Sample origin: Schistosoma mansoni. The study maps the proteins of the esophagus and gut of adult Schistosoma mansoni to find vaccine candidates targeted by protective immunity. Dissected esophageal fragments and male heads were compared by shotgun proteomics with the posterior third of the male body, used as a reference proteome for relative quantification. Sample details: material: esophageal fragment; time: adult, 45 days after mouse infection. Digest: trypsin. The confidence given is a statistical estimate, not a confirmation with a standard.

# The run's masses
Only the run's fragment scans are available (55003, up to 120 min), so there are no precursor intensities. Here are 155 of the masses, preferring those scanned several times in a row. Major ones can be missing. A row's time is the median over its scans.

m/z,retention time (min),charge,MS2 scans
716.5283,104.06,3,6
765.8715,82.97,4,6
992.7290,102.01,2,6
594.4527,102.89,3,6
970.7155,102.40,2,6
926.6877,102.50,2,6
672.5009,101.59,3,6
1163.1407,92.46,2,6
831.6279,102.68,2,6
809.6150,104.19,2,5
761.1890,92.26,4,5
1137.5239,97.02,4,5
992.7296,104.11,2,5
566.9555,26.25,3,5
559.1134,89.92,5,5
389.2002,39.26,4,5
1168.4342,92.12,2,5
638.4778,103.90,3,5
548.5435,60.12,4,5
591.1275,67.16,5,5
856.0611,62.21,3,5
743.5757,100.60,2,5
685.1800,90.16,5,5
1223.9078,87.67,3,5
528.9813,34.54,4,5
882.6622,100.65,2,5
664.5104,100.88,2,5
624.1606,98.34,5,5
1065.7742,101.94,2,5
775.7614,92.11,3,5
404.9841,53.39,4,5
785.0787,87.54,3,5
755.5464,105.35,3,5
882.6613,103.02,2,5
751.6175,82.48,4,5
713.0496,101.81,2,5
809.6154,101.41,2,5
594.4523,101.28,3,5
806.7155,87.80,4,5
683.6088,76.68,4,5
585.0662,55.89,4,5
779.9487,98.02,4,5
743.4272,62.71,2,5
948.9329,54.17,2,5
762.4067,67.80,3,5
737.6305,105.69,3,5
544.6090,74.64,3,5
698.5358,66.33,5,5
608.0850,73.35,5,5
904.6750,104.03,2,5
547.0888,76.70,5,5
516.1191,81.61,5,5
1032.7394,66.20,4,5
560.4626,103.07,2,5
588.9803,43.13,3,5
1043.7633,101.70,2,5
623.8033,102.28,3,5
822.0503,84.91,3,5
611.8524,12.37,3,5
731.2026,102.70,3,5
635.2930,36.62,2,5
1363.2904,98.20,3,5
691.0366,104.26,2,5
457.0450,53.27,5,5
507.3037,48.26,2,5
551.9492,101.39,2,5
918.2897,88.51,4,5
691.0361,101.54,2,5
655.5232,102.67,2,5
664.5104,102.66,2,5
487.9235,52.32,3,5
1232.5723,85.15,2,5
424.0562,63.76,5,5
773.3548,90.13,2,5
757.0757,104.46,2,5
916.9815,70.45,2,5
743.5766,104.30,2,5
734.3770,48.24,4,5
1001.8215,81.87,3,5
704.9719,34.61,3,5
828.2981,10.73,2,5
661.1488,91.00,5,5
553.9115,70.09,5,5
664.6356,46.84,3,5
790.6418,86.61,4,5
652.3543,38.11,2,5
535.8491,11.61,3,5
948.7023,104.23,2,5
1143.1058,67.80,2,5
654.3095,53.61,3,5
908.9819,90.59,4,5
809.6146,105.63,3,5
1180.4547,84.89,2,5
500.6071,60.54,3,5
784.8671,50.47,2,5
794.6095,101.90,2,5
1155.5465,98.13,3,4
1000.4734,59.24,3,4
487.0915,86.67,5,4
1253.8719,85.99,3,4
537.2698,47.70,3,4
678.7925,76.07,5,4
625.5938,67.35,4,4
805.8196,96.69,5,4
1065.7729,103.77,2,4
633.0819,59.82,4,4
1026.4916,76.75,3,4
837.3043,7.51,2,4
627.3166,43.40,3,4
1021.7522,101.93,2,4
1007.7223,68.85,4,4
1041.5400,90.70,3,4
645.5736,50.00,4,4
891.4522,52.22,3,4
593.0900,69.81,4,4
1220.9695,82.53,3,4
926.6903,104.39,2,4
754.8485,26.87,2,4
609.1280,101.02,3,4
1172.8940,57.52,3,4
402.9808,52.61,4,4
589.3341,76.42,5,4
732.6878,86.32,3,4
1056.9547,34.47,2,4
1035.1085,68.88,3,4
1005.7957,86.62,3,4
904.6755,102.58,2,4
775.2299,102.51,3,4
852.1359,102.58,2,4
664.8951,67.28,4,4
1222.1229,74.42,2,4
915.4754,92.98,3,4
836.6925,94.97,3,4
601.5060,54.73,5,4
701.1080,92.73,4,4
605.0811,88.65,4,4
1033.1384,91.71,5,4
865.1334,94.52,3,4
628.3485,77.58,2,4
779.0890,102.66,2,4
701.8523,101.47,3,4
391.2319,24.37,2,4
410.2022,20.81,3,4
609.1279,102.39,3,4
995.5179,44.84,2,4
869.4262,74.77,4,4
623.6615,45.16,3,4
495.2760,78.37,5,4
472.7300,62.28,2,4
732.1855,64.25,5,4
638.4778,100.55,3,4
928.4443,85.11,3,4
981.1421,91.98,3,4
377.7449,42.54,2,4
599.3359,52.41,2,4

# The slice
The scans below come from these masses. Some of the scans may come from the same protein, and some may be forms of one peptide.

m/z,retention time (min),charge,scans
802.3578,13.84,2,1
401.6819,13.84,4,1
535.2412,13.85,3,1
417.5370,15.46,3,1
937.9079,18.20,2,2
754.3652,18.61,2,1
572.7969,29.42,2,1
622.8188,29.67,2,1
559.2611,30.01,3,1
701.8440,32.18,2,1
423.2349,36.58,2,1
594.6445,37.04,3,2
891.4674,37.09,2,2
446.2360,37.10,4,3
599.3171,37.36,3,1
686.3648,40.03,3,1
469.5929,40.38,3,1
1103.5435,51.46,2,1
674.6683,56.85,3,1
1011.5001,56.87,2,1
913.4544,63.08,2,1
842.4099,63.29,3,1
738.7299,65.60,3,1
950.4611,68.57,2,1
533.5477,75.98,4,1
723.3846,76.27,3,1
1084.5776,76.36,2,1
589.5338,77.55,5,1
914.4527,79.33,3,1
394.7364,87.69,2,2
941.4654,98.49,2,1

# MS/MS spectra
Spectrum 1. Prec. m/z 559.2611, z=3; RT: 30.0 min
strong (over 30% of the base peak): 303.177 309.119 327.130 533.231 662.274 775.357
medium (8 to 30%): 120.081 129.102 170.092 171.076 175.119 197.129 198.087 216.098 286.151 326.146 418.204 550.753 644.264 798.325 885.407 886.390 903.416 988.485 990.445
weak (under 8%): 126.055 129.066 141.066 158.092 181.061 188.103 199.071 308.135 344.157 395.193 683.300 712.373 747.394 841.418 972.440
Assignments: y6 712.37; y7 +E 841.42; y8 +F 988.49; y1-H2O 129.10; a2 158.09; Imm-F 120.08
Putative IDs:
1. ANSNDSVFENNISHK - 0.60
2. something unlisted - 0.40

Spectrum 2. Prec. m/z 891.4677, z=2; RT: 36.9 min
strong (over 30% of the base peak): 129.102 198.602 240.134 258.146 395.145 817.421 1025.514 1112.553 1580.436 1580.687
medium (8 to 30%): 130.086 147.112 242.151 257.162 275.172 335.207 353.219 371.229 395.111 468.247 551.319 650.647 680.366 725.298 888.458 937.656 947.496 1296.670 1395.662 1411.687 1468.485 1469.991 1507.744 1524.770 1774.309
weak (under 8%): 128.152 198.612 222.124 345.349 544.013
Assignments: y1 +K 147.11; y2 +Q 275.17; y4 +YL 551.32; y5 +E 680.37; y6 +H 817.42; y7 +A 888.46; y8 +H 1025.51; y9 +S 1112.55; y11 +AL 1296.67; y12 +D 1411.69; y13 +L 1524.77; b2 +EK 258.15; b3 +L 371.23; b13 1507.74; y1-H2O 129.10; y1-NH3 130.09; y2-H2O 257.16; b2-H2O 240.13; b3-H2O 353.22; b4-H2O 468.25; b9-H2O 947.50; internal LQ 242.15
Putative IDs:
1. EKLDALSHAHEYLQK - 0.90

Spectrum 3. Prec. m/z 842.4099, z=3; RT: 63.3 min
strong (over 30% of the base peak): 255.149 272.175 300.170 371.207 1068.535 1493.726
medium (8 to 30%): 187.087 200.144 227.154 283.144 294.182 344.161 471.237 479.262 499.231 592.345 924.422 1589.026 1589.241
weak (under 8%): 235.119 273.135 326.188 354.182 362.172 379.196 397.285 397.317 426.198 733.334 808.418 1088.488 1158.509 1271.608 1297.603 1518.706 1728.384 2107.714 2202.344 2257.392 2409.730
Assignments: y2 +FK 294.18; y4 +GQ 479.26; y5 +L 592.35; y7 +TD 808.42; y9 +PY 1068.54; y11 +ND 1297.60; y13 +PV 1493.73; b2 +WL 300.17; b3 +A 371.21; a2 272.18; internal HP 235.12; internal YPT-H2O 344.16; internal YPT 362.17; internal PVND 426.20; internal PTYH 499.23
Putative IDs:
1. WLAYPTYHPVNDPYTDLGQFK - 0.90

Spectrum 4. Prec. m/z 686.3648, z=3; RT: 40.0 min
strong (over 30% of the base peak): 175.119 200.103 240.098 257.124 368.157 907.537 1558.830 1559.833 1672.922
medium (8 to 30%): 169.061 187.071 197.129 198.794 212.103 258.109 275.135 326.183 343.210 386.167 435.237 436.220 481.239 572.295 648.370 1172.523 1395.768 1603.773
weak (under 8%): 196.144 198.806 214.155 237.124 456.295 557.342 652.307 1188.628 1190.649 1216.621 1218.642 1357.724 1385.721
Assignments: y1 +R 175.12; y3 +PA 343.21; y4 +I 456.30; y5 +T 557.34; y9 907.54; y14 1395.77; y15 +Y 1558.83; b2 +EG 187.07; b3 +A 258.11; b4 +Q 386.17; y3-NH3 326.18; b2-H2O 169.06; b3-H2O 240.10; b4-H2O 368.16; b5-H2O 481.24; internal PV 197.13; internal AQ 200.10; internal GAQ 257.12; y15 M+1 1559.83
Putative IDs:
1. EGAQIYTSGSRPGPVTIPAR - 0.99

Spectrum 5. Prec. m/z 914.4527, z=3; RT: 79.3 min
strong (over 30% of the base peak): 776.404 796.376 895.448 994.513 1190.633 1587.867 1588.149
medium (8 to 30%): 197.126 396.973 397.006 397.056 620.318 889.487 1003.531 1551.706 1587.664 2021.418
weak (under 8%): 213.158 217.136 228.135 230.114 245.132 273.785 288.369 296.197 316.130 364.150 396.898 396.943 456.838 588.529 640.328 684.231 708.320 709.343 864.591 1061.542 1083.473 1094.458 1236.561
Assignments: y5 709.34; y6 +S 796.38; y7 +V 895.45; y8 +V 994.51; y10 +PV 1190.63; b2 +LV 213.16; internal PVV 296.20
Putative IDs:
1. LVDPHGGMLDAEWEPVVVSFINC(+57.02)R picked at isotope +1 - 0.90

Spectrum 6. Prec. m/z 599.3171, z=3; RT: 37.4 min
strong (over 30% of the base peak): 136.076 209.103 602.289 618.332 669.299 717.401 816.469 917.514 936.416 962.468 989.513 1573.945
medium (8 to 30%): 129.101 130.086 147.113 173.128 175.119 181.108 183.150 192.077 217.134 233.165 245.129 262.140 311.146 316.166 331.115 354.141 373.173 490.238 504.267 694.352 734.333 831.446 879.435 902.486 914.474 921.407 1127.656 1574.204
Assignments: y1 +K 147.11; y5 618.33; y6 +V 717.40; y7 +V 816.47; y8 +T 917.51; y10 +PI 1127.66; b3 +TDH 354.14; b6 +PFA 669.30; b8 +PI 879.44; y1-H2O 129.10; y1-NH3 130.09; b9-H2O 962.47; internal PF-CO 217.13; internal PF 245.13; internal PFA 316.17
Putative IDs:
1. TDHPFAPITVVSNNRK - 0.90

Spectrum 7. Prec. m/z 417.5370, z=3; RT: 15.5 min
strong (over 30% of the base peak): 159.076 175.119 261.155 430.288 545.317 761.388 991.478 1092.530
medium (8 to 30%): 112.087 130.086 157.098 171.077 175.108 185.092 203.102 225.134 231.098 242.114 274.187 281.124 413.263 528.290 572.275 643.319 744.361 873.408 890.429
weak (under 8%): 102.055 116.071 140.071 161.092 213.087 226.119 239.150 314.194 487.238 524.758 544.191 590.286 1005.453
Assignments: y1 +R 175.12; y3 +VR 430.29; y4 +D 545.32; y6 +TD 761.39; y7 +E 890.43; y8 +T 991.48; y9 +T 1092.53; y10++ +S 590.29; b2 +AS 159.08; y2-NH3 314.19; y3-NH3 413.26; y4-NH3 528.29; y5-NH3 643.32; y6-NH3 744.36; y7-NH3 873.41; y8-H2O++ 487.24; b3-H2O 242.11; internal TT-CO 175.11; internal TT-H2O 185.09; internal TT 203.10; internal TE-H2O 213.09; internal TE 231.10; Imm-E 102.06; Imm-R-NH3 112.09
Putative IDs:
1. ASTTETDDVRR - 0.99

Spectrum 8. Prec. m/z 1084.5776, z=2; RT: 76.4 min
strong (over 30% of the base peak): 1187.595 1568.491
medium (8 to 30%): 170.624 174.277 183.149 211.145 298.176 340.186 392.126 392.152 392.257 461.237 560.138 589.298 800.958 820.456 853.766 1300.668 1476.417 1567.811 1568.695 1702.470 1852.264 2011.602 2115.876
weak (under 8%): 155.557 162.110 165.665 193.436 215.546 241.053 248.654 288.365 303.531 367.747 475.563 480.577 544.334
Assignments: y4 461.24; y5 +Q 589.30; y11 1187.60; y12 +I 1300.67
Putative IDs:
1. VTSPIELQIAIDEAVQQADK - 0.60
2. something unlisted - 0.40

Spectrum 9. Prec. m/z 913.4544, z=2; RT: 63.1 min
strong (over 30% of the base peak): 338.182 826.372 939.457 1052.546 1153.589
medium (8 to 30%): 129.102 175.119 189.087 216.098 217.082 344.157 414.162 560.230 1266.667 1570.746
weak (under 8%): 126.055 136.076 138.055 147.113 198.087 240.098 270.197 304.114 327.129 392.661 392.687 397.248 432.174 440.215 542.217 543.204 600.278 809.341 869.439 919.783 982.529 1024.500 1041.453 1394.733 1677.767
Assignments: y1 +R 175.12; y2 +Y 338.18; y4 +FD 600.28; y6 +PE 826.37; y7 +I 939.46; y8 +I 1052.55; y9 +T 1153.59; y10 +I 1266.67; y11 +Q 1394.73; b2 +SE 217.08; b3 +S 304.11; b4 +Q 432.17; b5 +Q 560.23; y6-NH3 809.34; b4-H2O 414.16; b5-H2O 542.22; b5-NH3 543.20; b8-H2O 869.44; b9-H2O 982.53; a2 189.09; internal SQ-H2O 198.09; internal SQ 216.10; internal SQQ 344.16; Imm-Y 136.08
Putative IDs:
1. SESQQITIIPEFDYR - 0.99

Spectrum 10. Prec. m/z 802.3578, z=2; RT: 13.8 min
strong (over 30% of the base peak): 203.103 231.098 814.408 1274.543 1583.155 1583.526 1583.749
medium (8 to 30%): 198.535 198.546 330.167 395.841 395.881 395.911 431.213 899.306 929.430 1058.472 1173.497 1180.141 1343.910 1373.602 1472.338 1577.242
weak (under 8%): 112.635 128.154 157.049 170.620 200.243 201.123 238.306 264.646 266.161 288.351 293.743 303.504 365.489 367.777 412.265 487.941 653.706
Assignments: y3 +HKK 412.27; y7 814.41; y8 +D 929.43; y9 +E 1058.47; y10 +D 1173.50; y11 +T 1274.54; y12 +V 1373.60; b2 +TE 231.10; b3 +V 330.17; b4 +T 431.21; a2 203.10; internal VT 201.12; internal HK 266.16
Putative IDs:
1. TEVTDEDGSEEHKK - 0.99

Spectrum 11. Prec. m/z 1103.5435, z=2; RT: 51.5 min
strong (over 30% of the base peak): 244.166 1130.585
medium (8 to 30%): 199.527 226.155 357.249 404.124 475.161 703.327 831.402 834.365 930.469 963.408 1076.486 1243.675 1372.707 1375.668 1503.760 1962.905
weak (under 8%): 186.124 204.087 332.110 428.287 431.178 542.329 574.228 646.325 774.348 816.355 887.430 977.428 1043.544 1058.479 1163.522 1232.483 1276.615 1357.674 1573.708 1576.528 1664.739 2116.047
Assignments: y2 +PK 244.17; y3 +L 357.25; y4 +A 428.29; y5 +N 542.33; y7 +C(+57.02)E 831.40; y8 +V 930.47; y9 +L 1043.54; y10 +S 1130.59; y11 +I 1243.68; y12 +E 1372.71; y13 +M 1503.76; b4 431.18; b7 +SGK 703.33; b8 +M 834.37; b9 +E 963.41; b10 +I 1076.49; b11 +S 1163.52; b12 +L 1276.62; b13 +V 1375.67; b15 +C(+57.02)E 1664.74; b18 +NAL 1962.91; y2-H2O 226.16; b8-H2O 816.36; b10-H2O 1058.48; b13-H2O 1357.67; internal GK 186.12; internal SDE 332.11; internal C(+57.02)EN 404.12; internal C(+57.02)ENA 475.16
Putative IDs:
1. VSDESGKMEISLVC(+57.02)ENALPK - 0.99

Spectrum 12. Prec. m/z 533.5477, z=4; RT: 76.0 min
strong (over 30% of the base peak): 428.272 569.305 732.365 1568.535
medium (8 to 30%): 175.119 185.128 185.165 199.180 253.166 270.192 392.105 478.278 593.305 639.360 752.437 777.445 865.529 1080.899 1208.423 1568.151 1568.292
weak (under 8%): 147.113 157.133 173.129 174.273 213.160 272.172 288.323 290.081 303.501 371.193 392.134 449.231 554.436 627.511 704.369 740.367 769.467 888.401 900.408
Assignments: y1 +R 175.12; y2 +P 272.17; y3 +R 428.27; y6 +LLD 769.47; b2 +LR 270.19; b5 +PSD 569.31; b6 +Y 732.37; y5-NH3 639.36; y6-NH3 752.44; y7-NH3 865.53; b2-NH3 253.17; a6 704.37; internal IA-CO 157.13; internal IA 185.13; internal GEIA 371.19
Putative IDs:
1. LRPSDYFGEIALLLDRPR - 0.90

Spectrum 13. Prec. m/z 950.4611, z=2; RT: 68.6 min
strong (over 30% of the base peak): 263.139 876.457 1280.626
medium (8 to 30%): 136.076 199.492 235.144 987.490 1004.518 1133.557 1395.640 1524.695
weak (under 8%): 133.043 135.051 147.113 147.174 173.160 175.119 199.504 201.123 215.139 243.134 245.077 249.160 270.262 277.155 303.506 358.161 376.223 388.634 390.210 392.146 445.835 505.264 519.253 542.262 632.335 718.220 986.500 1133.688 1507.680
Assignments: y1 +R 175.12; y3 +QS 390.21; y4 +E 519.25; y5 +L 632.34; y7 +PF 876.46; y8 +Q 1004.52; y9 +E 1133.56; y10 +F 1280.63; y11 +D 1395.64; y12 +E 1524.70; b2 +VY 263.14; b3 +L 376.22; b4 +E 505.26; y8-H2O 986.50; y8-NH3 987.49; y12-NH3 1507.68; a2 235.14; internal LE-CO 215.14; internal LE 243.13; internal ED 245.08; internal YL-CO 249.16; internal YL 277.16; internal LED 358.16; internal EDF 392.15; Imm-Y 136.08
Putative IDs:
1. VYLEDFEQPFLEQSR - 0.99

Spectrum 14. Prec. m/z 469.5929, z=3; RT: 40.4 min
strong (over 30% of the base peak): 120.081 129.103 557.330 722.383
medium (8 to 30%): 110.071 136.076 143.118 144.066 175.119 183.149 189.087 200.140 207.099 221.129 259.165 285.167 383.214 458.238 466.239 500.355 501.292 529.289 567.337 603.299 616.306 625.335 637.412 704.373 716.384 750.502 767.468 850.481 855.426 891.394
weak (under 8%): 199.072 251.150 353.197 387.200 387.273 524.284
Assignments: y1 +R 175.12; y4 +SVY 524.28; y5 +T 625.34; y6 +P 722.38; y7 +K 850.48; y6-H2O 704.37; b2-H2O 199.07; b7-NH3++ 383.21; a2 189.09; Imm-Y 136.08
Putative IDs:
1. DTNLLKPTSVYR - 0.90

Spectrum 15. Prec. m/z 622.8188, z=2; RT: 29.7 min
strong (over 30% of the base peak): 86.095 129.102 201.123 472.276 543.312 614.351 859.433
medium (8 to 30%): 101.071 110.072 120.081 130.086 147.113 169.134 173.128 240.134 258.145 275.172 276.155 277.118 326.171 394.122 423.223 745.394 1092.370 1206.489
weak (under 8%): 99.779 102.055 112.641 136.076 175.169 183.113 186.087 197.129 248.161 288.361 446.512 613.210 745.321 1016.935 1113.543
Assignments: y1 +K 147.11; y2 +E 276.16; y4 +PV 472.28; y5 +A 543.31; y6 +A 614.35; y7 +M 745.39; y8 +N 859.43; b2 +LS 201.12; b3 +G 258.15; y1-H2O 129.10; y1-NH3 130.09; y11-H2O 1113.54; b2-H2O 183.11; b3-H2O 240.13; a2 173.13; internal PV-CO 169.13; internal GQ 186.09; internal PV 197.13; internal PVE 326.17; Imm-L/I 86.10; Imm-Q 101.07; Imm-E 102.06
Putative IDs:
1. LSGQNMAAPVEK - 0.99

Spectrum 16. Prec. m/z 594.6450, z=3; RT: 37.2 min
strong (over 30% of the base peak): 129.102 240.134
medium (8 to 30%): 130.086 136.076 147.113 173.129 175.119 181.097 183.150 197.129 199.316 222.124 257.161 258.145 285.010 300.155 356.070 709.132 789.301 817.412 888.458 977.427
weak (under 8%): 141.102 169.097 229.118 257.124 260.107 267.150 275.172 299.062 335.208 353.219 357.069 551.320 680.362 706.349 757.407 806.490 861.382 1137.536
Same neutral mass as scan 2, at another charge and at about the same time. The peaks in common include that scan's b2, y1, y2, y4, y5 and y7.
Assignments: y1 +K 147.11; y2 +Q 275.17; y4 +YL 551.32; y5 +E 680.36; y7 +AH 888.46; y12++ 706.35; b2 +EK 258.15; b7 757.41; y1-H2O 129.10; y1-NH3 130.09; y2-H2O 257.16; b2-H2O 240.13; b3-H2O 353.22; internal LDA 300.16; Imm-Y 136.08
Putative IDs:
1. EKLDALSHAHEYLQK - 0.99

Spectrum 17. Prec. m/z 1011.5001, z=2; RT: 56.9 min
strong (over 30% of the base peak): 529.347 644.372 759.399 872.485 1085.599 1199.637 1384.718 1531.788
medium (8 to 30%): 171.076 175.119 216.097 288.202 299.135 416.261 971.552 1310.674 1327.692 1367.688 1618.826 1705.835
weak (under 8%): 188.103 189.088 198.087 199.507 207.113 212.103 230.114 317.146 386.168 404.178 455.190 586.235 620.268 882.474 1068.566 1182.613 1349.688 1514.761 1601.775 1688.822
Assignments: y1 +R 175.12; y2 +L 288.20; y3 +Q 416.26; y4 +I 529.35; y5 +D 644.37; y6 +D 759.40; y7 +I 872.49; y8 +V 971.55; y9 +N 1085.60; y10 +N 1199.64; y11 +Q 1327.69; y12 +G 1384.72; y13 +F 1531.79; y14 +S 1618.83; y15 +S 1705.84; b2 +ST 189.09; b3 +Q 317.15; b4 +S 404.18; y9-NH3 1068.57; y10-NH3 1182.61; y11-NH3 1310.67; y12-NH3 1367.69; y13-NH3 1514.76; y15-NH3 1688.82; b2-H2O 171.08; b3-H2O 299.14; b4-H2O 386.17; b6-H2O 620.27; internal QS-CO 188.10; internal QS-H2O 198.09; internal TQ-H2O 212.10; internal QS 216.10; internal TQ 230.11
Putative IDs:
1. STQSSFGQNNVIDDIQLR - 0.99

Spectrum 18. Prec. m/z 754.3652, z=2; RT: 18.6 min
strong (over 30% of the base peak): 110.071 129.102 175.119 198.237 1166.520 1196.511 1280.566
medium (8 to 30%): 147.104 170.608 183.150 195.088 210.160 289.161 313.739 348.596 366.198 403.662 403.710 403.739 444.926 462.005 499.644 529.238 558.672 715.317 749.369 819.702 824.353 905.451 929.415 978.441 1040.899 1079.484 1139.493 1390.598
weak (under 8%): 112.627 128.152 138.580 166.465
Assignments: y1 +R 175.12; y6 749.37; y8 +ND 978.44; y9 +T 1079.48; y10 +S 1166.52; y11 +N 1280.57; b2-H2O 210.16
Putative IDs:
1. KVNSTNDNNQFAR - 0.99

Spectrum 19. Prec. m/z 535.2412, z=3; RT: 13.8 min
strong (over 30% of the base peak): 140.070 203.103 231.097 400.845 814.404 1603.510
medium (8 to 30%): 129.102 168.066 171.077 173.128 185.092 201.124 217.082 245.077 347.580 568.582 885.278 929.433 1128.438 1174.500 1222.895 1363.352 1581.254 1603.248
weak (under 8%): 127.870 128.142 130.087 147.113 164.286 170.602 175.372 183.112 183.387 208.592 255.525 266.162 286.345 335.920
Same neutral mass as scan 10, at another charge and at about the same time. Recurring here: that scan's b2, y7 and y8.
Assignments: y1 +K 147.11; y7 814.40; y8 +D 929.43; b2 +TE 231.10; y1-H2O 129.10; y1-NH3 130.09; a2 203.10
Putative IDs:
1. TEVTDEDGSEEHKK - 0.90

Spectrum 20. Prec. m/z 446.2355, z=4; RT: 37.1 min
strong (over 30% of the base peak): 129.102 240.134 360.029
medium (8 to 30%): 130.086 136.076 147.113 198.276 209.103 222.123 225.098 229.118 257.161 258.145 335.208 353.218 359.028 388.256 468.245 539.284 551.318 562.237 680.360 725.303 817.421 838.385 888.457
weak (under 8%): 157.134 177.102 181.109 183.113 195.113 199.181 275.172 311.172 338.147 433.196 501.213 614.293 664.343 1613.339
The same neutral mass as scan 16, in a different charge state and at about the same time. Shared peaks include that scan's b2, y1, y2, y4, y5 and y7.
Assignments: y1 +K 147.11; y2 +Q 275.17; y3 +L 388.26; y4 +Y 551.32; y5 +E 680.36; y6 +H 817.42; y7 +A 888.46; b2 +EK 258.15; y1-H2O 129.10; y1-NH3 130.09; y2-H2O 257.16; b2-H2O 240.13; b3-H2O 353.22; b4-H2O 468.25; b5-H2O 539.28; internal HA-CO 181.11; internal HA 209.10; internal SH 225.10; internal LD 229.12; internal AHE 338.15; internal SHAH 433.20; internal AHEY 501.21; Imm-Y 136.08
Putative IDs:
1. EKLDALSHAHEYLQK - 0.99

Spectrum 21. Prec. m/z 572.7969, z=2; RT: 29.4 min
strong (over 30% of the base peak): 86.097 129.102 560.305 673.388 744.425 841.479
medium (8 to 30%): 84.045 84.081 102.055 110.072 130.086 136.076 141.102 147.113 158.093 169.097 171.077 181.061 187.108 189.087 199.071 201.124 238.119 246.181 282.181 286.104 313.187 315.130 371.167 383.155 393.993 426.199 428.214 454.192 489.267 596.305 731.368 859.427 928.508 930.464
Assignments: y1 +K 147.11; y2 +V 246.18; y4 +NE 489.27; y5 +A 560.31; y6 +L 673.39; y7 +A 744.43; y8 +P 841.48; y9 +S 928.51; y1-H2O 129.10; y1-NH3 130.09; b2-H2O 199.07; b3-H2O 286.10; b4-H2O 383.16; b5-H2O 454.19; a1 102.06; a2 189.09; internal PA-CO 141.10; internal PA 169.10; internal PAL 282.18; internal ANE 315.13; internal LANE 428.21; internal PALANE 596.31; Imm-E-H2O 84.05; Imm-K-NH3 84.08; Imm-L/I 86.10
Putative IDs:
1. ESSPALANEVK - 0.99

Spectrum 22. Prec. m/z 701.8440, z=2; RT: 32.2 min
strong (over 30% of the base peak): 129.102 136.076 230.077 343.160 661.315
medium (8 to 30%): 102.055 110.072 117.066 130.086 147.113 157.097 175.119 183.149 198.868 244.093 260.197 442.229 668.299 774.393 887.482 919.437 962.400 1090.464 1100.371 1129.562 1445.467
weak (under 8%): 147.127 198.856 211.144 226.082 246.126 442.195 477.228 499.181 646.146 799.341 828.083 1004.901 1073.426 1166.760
Assignments: y1 +K 147.11; y5 477.23; y7 +PS 661.32; y8 +I 774.39; y9 +L 887.48; y1-H2O 129.10; y1-NH3 130.09; b5-NH3 499.18; internal GGE-H2O 226.08; internal GGE 244.09; Imm-E 102.06
Putative IDs:
1. ASENNLIPSSGGEK - 0.90

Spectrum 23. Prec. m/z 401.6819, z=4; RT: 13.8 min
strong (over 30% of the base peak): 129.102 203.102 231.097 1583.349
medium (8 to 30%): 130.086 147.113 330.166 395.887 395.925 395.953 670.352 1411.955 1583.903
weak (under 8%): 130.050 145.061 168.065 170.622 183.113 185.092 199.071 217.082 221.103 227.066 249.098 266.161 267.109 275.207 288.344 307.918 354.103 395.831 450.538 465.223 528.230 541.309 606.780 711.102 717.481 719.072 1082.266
Assignments: y1 +K 147.11; y2 +K 275.21; y4 +EH 541.31; y5 +E 670.35; y8++ +DGS 465.22; b2 +TE 231.10; b3 +V 330.17; y1-H2O 129.10; y1-NH3 130.09; b5-H2O 528.23; a2 203.10; internal GS 145.06; internal TD-H2O 199.07; internal TD 217.08; internal EH-H2O 249.10; internal HK 266.16; internal EH 267.11
Putative IDs:
1. TEVTDEDGSEEHKK - 0.99

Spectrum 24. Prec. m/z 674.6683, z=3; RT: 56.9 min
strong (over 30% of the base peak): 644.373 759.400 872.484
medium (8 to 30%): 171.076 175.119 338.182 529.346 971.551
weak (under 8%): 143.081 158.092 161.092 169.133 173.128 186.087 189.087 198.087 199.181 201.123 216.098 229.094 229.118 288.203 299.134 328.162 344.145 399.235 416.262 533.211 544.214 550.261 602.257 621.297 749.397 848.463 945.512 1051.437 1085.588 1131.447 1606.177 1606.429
Same neutral mass as scan 17, in a different charge state and at about the same time. Shared peaks include that scan's y2, y3, y4, y5, y6, y7, y8 and y9.
Assignments: y1 +R 175.12; y2 +L 288.20; y3 +Q 416.26; y4 +I 529.35; y5 +D 644.37; y6 +D 759.40; y7 +I 872.48; y8 +V 971.55; y9 +N 1085.59; b2 +ST 189.09; b10 1051.44; y1-NH3 158.09; y3-NH3 399.24; b2-H2O 171.08; b3-H2O 299.13; a2 161.09; internal GQ 186.09; internal QS-H2O 198.09; internal ID-CO 201.12; internal QS 216.10; internal NN 229.09; internal ID 229.12; internal NNV 328.16; internal IDD 344.15
Putative IDs:
1. STQSSFGQNNVIDDIQLR - 0.99

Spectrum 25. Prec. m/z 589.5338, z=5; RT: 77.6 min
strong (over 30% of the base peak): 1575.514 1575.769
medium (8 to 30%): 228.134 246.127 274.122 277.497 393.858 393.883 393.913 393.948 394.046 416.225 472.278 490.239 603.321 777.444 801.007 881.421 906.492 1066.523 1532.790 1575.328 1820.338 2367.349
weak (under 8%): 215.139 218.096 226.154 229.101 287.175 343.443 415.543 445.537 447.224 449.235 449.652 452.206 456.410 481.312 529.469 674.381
Assignments: -
Putative IDs: no reliable match

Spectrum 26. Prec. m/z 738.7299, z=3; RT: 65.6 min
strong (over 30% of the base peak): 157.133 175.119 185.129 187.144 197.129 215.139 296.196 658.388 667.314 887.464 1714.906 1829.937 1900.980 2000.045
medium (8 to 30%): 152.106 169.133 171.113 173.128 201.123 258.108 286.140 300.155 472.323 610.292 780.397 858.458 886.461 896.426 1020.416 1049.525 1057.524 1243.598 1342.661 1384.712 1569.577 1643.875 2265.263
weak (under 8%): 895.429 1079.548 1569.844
Assignments: y1 +R 175.12; y4 +VVV 472.32; y6 +GE 658.39; y9 +FED 1049.53; y14 1643.88; y15 +A 1714.91; y16 +D 1829.94; y17 +A 1900.98; y18 +V 2000.05; b2 +LT 215.14; y12-NH3 1384.71; b2-H2O 197.13; b3-H2O 296.20; a2 187.14; internal AL-CO 157.13; internal VA 171.11; internal TV-CO 173.13; internal AL 185.13; internal TV 201.12; internal ADA 258.11; internal VAD 286.14; internal DAL 300.16
Putative IDs:
1. LTVADALEPVRFEDGEVVVR - 0.90

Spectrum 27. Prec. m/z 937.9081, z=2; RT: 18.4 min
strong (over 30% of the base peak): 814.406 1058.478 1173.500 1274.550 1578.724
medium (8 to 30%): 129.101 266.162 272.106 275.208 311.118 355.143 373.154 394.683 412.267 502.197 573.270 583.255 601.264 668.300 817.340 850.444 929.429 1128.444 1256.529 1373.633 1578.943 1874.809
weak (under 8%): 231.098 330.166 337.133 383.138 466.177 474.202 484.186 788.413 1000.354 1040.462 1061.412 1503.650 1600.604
Against scan 19, this peptide measures about 271.10 Da heavier. Recurring here: that scan's y7 and y8. Shifted by that mass: scan 19's b2 to 502.20 (b4 here).
Assignments: y2 +KK 275.21; y3 +H 412.27; y7 814.41; y8 +D 929.43; y9 +E 1058.48; y10 +D 1173.50; y11 +T 1274.55; b2 +C(+39.99)K 272.11; b3 +T 373.15; b4 +E 502.20; b5 +V 601.26; b7 +TD 817.34; b9 +ED 1061.41; b14 1600.60; y1-H2O 129.10; y9-H2O 1040.46; y11-H2O 1256.53; b3-H2O 355.14; b4-H2O 484.19; b5-H2O 583.26; a4 474.20; a5 573.27; precursor 1874.81; internal TE 231.10; internal HK 266.16; internal TEV 330.17
Putative IDs:
1. C(+39.99)KTEVTDEDGSEEHKK - 0.75
2. something unlisted - 0.25

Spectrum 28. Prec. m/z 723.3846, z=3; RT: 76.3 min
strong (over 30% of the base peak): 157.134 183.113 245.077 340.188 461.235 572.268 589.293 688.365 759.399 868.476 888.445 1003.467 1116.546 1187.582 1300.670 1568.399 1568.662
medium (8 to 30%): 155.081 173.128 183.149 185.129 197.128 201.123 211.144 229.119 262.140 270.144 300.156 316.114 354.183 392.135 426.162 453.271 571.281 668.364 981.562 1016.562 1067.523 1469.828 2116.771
Assignments: y2 +DK 262.14; y4 +QA 461.24; y5 +Q 589.29; y6 +V 688.37; y7 +A 759.40; y8 +E 888.45; y9 +D 1003.47; y10 +I 1116.55; y11 +A 1187.58; y12 +I 1300.67; b2 +VT 201.12; b8 868.48; b9 +I 981.56; y5-H2O 571.28; y5-NH3 572.27; b2-H2O 183.11; b3-H2O 270.14; a2 173.13; internal IA-CO 157.13; internal PI-CO 183.15; internal IA 185.13; internal PI 211.14; internal ID 229.12; internal DE 245.08; internal AID 300.16; internal DEA 316.11; internal PIE 340.19; internal PIEL 453.27
Putative IDs:
1. VTSPIELQIAIDEAVQQADK - 0.99

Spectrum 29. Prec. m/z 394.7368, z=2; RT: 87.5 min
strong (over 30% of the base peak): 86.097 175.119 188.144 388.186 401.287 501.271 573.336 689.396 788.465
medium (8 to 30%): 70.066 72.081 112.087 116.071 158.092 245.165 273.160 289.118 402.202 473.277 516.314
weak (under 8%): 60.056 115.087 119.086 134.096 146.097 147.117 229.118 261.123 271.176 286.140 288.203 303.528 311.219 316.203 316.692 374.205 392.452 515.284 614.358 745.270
Assignments: -
Putative IDs: no peptide assigned

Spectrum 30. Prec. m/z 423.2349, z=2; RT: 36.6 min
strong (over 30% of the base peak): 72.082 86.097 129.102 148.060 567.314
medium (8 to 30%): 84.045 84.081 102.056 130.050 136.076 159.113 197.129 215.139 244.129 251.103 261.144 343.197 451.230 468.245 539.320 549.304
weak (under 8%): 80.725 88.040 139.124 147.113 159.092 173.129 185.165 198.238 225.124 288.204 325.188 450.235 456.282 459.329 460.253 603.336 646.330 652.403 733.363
Assignments: y1 +E 148.06; y2 +L 261.14; y5 +DKV 603.34; y1-H2O 130.05; b2-H2O 225.12; b4-H2O 468.25; b5-H2O 567.31; a1 102.06; a2 215.14; internal DK 244.13; internal DKV 343.20; internal LDKV 456.28; Imm-V 72.08; Imm-E-H2O 84.05; Imm-K-NH3 84.08; Imm-L/I 86.10; Imm-D 88.04
Putative IDs:
1. ELDKVLE - 0.95

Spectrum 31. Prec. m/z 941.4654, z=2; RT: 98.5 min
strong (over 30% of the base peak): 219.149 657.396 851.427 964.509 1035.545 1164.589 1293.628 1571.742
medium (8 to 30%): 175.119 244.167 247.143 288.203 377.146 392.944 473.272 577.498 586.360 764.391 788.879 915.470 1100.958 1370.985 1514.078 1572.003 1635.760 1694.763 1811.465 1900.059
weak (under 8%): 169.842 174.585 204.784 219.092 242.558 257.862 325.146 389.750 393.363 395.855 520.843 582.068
Assignments: y1 +R 175.12; y2 +L 288.20; y6 764.39; y7 +S 851.43; y8 +L 964.51; y9 +A 1035.55; y10 +E 1164.59; y11 +E 1293.63; b2 +VF 247.14; a2 219.15; internal FGGD 377.15
Putative IDs:
1. VFGGDLEEALSAFEELR - 0.99

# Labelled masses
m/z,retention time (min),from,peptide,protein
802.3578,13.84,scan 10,TEVTDEDGSEEHKK,Putative gelsolin (G4VIJ1)
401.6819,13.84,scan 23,TEVTDEDGSEEHKK,Putative gelsolin (G4VIJ1)
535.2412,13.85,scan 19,TEVTDEDGSEEHKK,Putative gelsolin (G4VIJ1)
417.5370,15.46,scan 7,ASTTETDDVRR,"Succinate dehydrogenase assembly factor 2, mitochondrial (G4VFH6)"
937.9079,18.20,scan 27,C(+39.99)KTEVTDEDGSEEHKK (uncertain),"Putative gelsolin (G4VIJ1), if the peptide is right"
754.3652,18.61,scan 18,KVNSTNDNNQFAR,DH domain-containing protein (A0A3Q0KRP4)
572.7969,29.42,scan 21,ESSPALANEVK,Phosphoacetylglucosamine mutase (A0A3Q0KQQ5)
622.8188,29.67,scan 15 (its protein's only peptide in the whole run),LSGQNMAAPVEK,RPB6 homolog (G4V787) (rests on one peptide)
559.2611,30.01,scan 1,ANSNDSVFENNISHK (uncertain),"Putative syntaxin (A0A3Q0KTH8), if the peptide is right"
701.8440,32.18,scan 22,ASENNLIPSSGGEK,DH domain-containing protein (A0A3Q0KRP4)
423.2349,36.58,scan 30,ELDKVLE,Putative gelsolin (G4VIJ1)
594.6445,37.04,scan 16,EKLDALSHAHEYLQK,Putative gelsolin (G4VIJ1)
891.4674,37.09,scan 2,EKLDALSHAHEYLQK,Putative gelsolin (G4VIJ1)
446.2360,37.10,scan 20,EKLDALSHAHEYLQK,Putative gelsolin (G4VIJ1)
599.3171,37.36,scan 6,TDHPFAPITVVSNNRK,Putative gelsolin (G4VIJ1)
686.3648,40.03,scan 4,EGAQIYTSGSRPGPVTIPAR,DH domain-containing protein (A0A3Q0KRP4)
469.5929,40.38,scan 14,DTNLLKPTSVYR,DH domain-containing protein (A0A3Q0KRP4)
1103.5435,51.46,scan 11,VSDESGKMEISLVC(+57.02)ENALPK,Putative gelsolin (G4VIJ1)
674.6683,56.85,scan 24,STQSSFGQNNVIDDIQLR,"Succinate dehydrogenase assembly factor 2, mitochondrial (G4VFH6)"
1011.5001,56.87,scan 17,STQSSFGQNNVIDDIQLR,"Succinate dehydrogenase assembly factor 2, mitochondrial (G4VFH6)"
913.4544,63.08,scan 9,SESQQITIIPEFDYR,DH domain-containing protein (A0A3Q0KRP4)
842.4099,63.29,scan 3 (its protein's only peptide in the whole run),WLAYPTYHPVNDPYTDLGQFK,Prenylcys_lyase domain-containing protein (A0A3Q0KKU2) (rests on one peptide)
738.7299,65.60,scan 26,LTVADALEPVRFEDGEVVVR,"Camp-dependent protein kinase type I-beta regulatory subunit, putative (A0A3Q0KDY6)"
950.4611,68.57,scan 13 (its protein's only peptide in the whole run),VYLEDFEQPFLEQSR,Putative cullin (G4VPI9) (rests on one peptide)
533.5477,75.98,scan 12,LRPSDYFGEIALLLDRPR,"Camp-dependent protein kinase type I-beta regulatory subunit, putative (A0A3Q0KDY6)"
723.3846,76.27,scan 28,VTSPIELQIAIDEAVQQADK,Phosphoacetylglucosamine mutase (A0A3Q0KQQ5)
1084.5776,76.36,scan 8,VTSPIELQIAIDEAVQQADK (uncertain),"Phosphoacetylglucosamine mutase (A0A3Q0KQQ5), if the peptide is right"
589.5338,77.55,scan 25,unassigned,-
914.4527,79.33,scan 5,LVDPHGGMLDAEWEPVVVSFINC(+57.02)R picked at isotope +1,Phosphoacetylglucosamine mutase (A0A3Q0KQQ5)
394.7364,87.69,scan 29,unassigned,-
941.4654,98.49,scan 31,VFGGDLEEALSAFEELR,TLC domain-containing protein (A0A3Q0KQN8)

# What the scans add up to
- Scans 2, 6, 10, 11, 16, 19, 20, 23 and 30: 5 peptides of Putative gelsolin (G4VIJ1). These scans cover residues 238-251, 277-296, 325-355 and 358-364 of its 364 residues. Scan 27 may belong here too.
- Scans 4, 9, 14, 18 and 22: 5 peptides of DH domain-containing protein (A0A3Q0KRP4). These scans cover residues 149-160, 236-250, 330-349, 371-384 and 488-500 of its 647 residues.
- Scans 5, 21 and 28: 3 peptides of Phosphoacetylglucosamine mutase (A0A3Q0KQQ5). These scans cover residues 80-103, 134-144 and 508-527 of its 593 residues. Scan 8 may belong here too.
- Scans 7, 17 and 24: 2 peptides of Succinate dehydrogenase assembly factor 2, mitochondrial (G4VFH6). These scans cover residues 37-54 and 59-69 of its 161 residues.
- Scans 12 and 26: 2 peptides of Camp-dependent protein kinase type I-beta regulatory subunit, putative (A0A3Q0KDY6). These scans cover residues 361-380 and 414-431 of its 477 residues.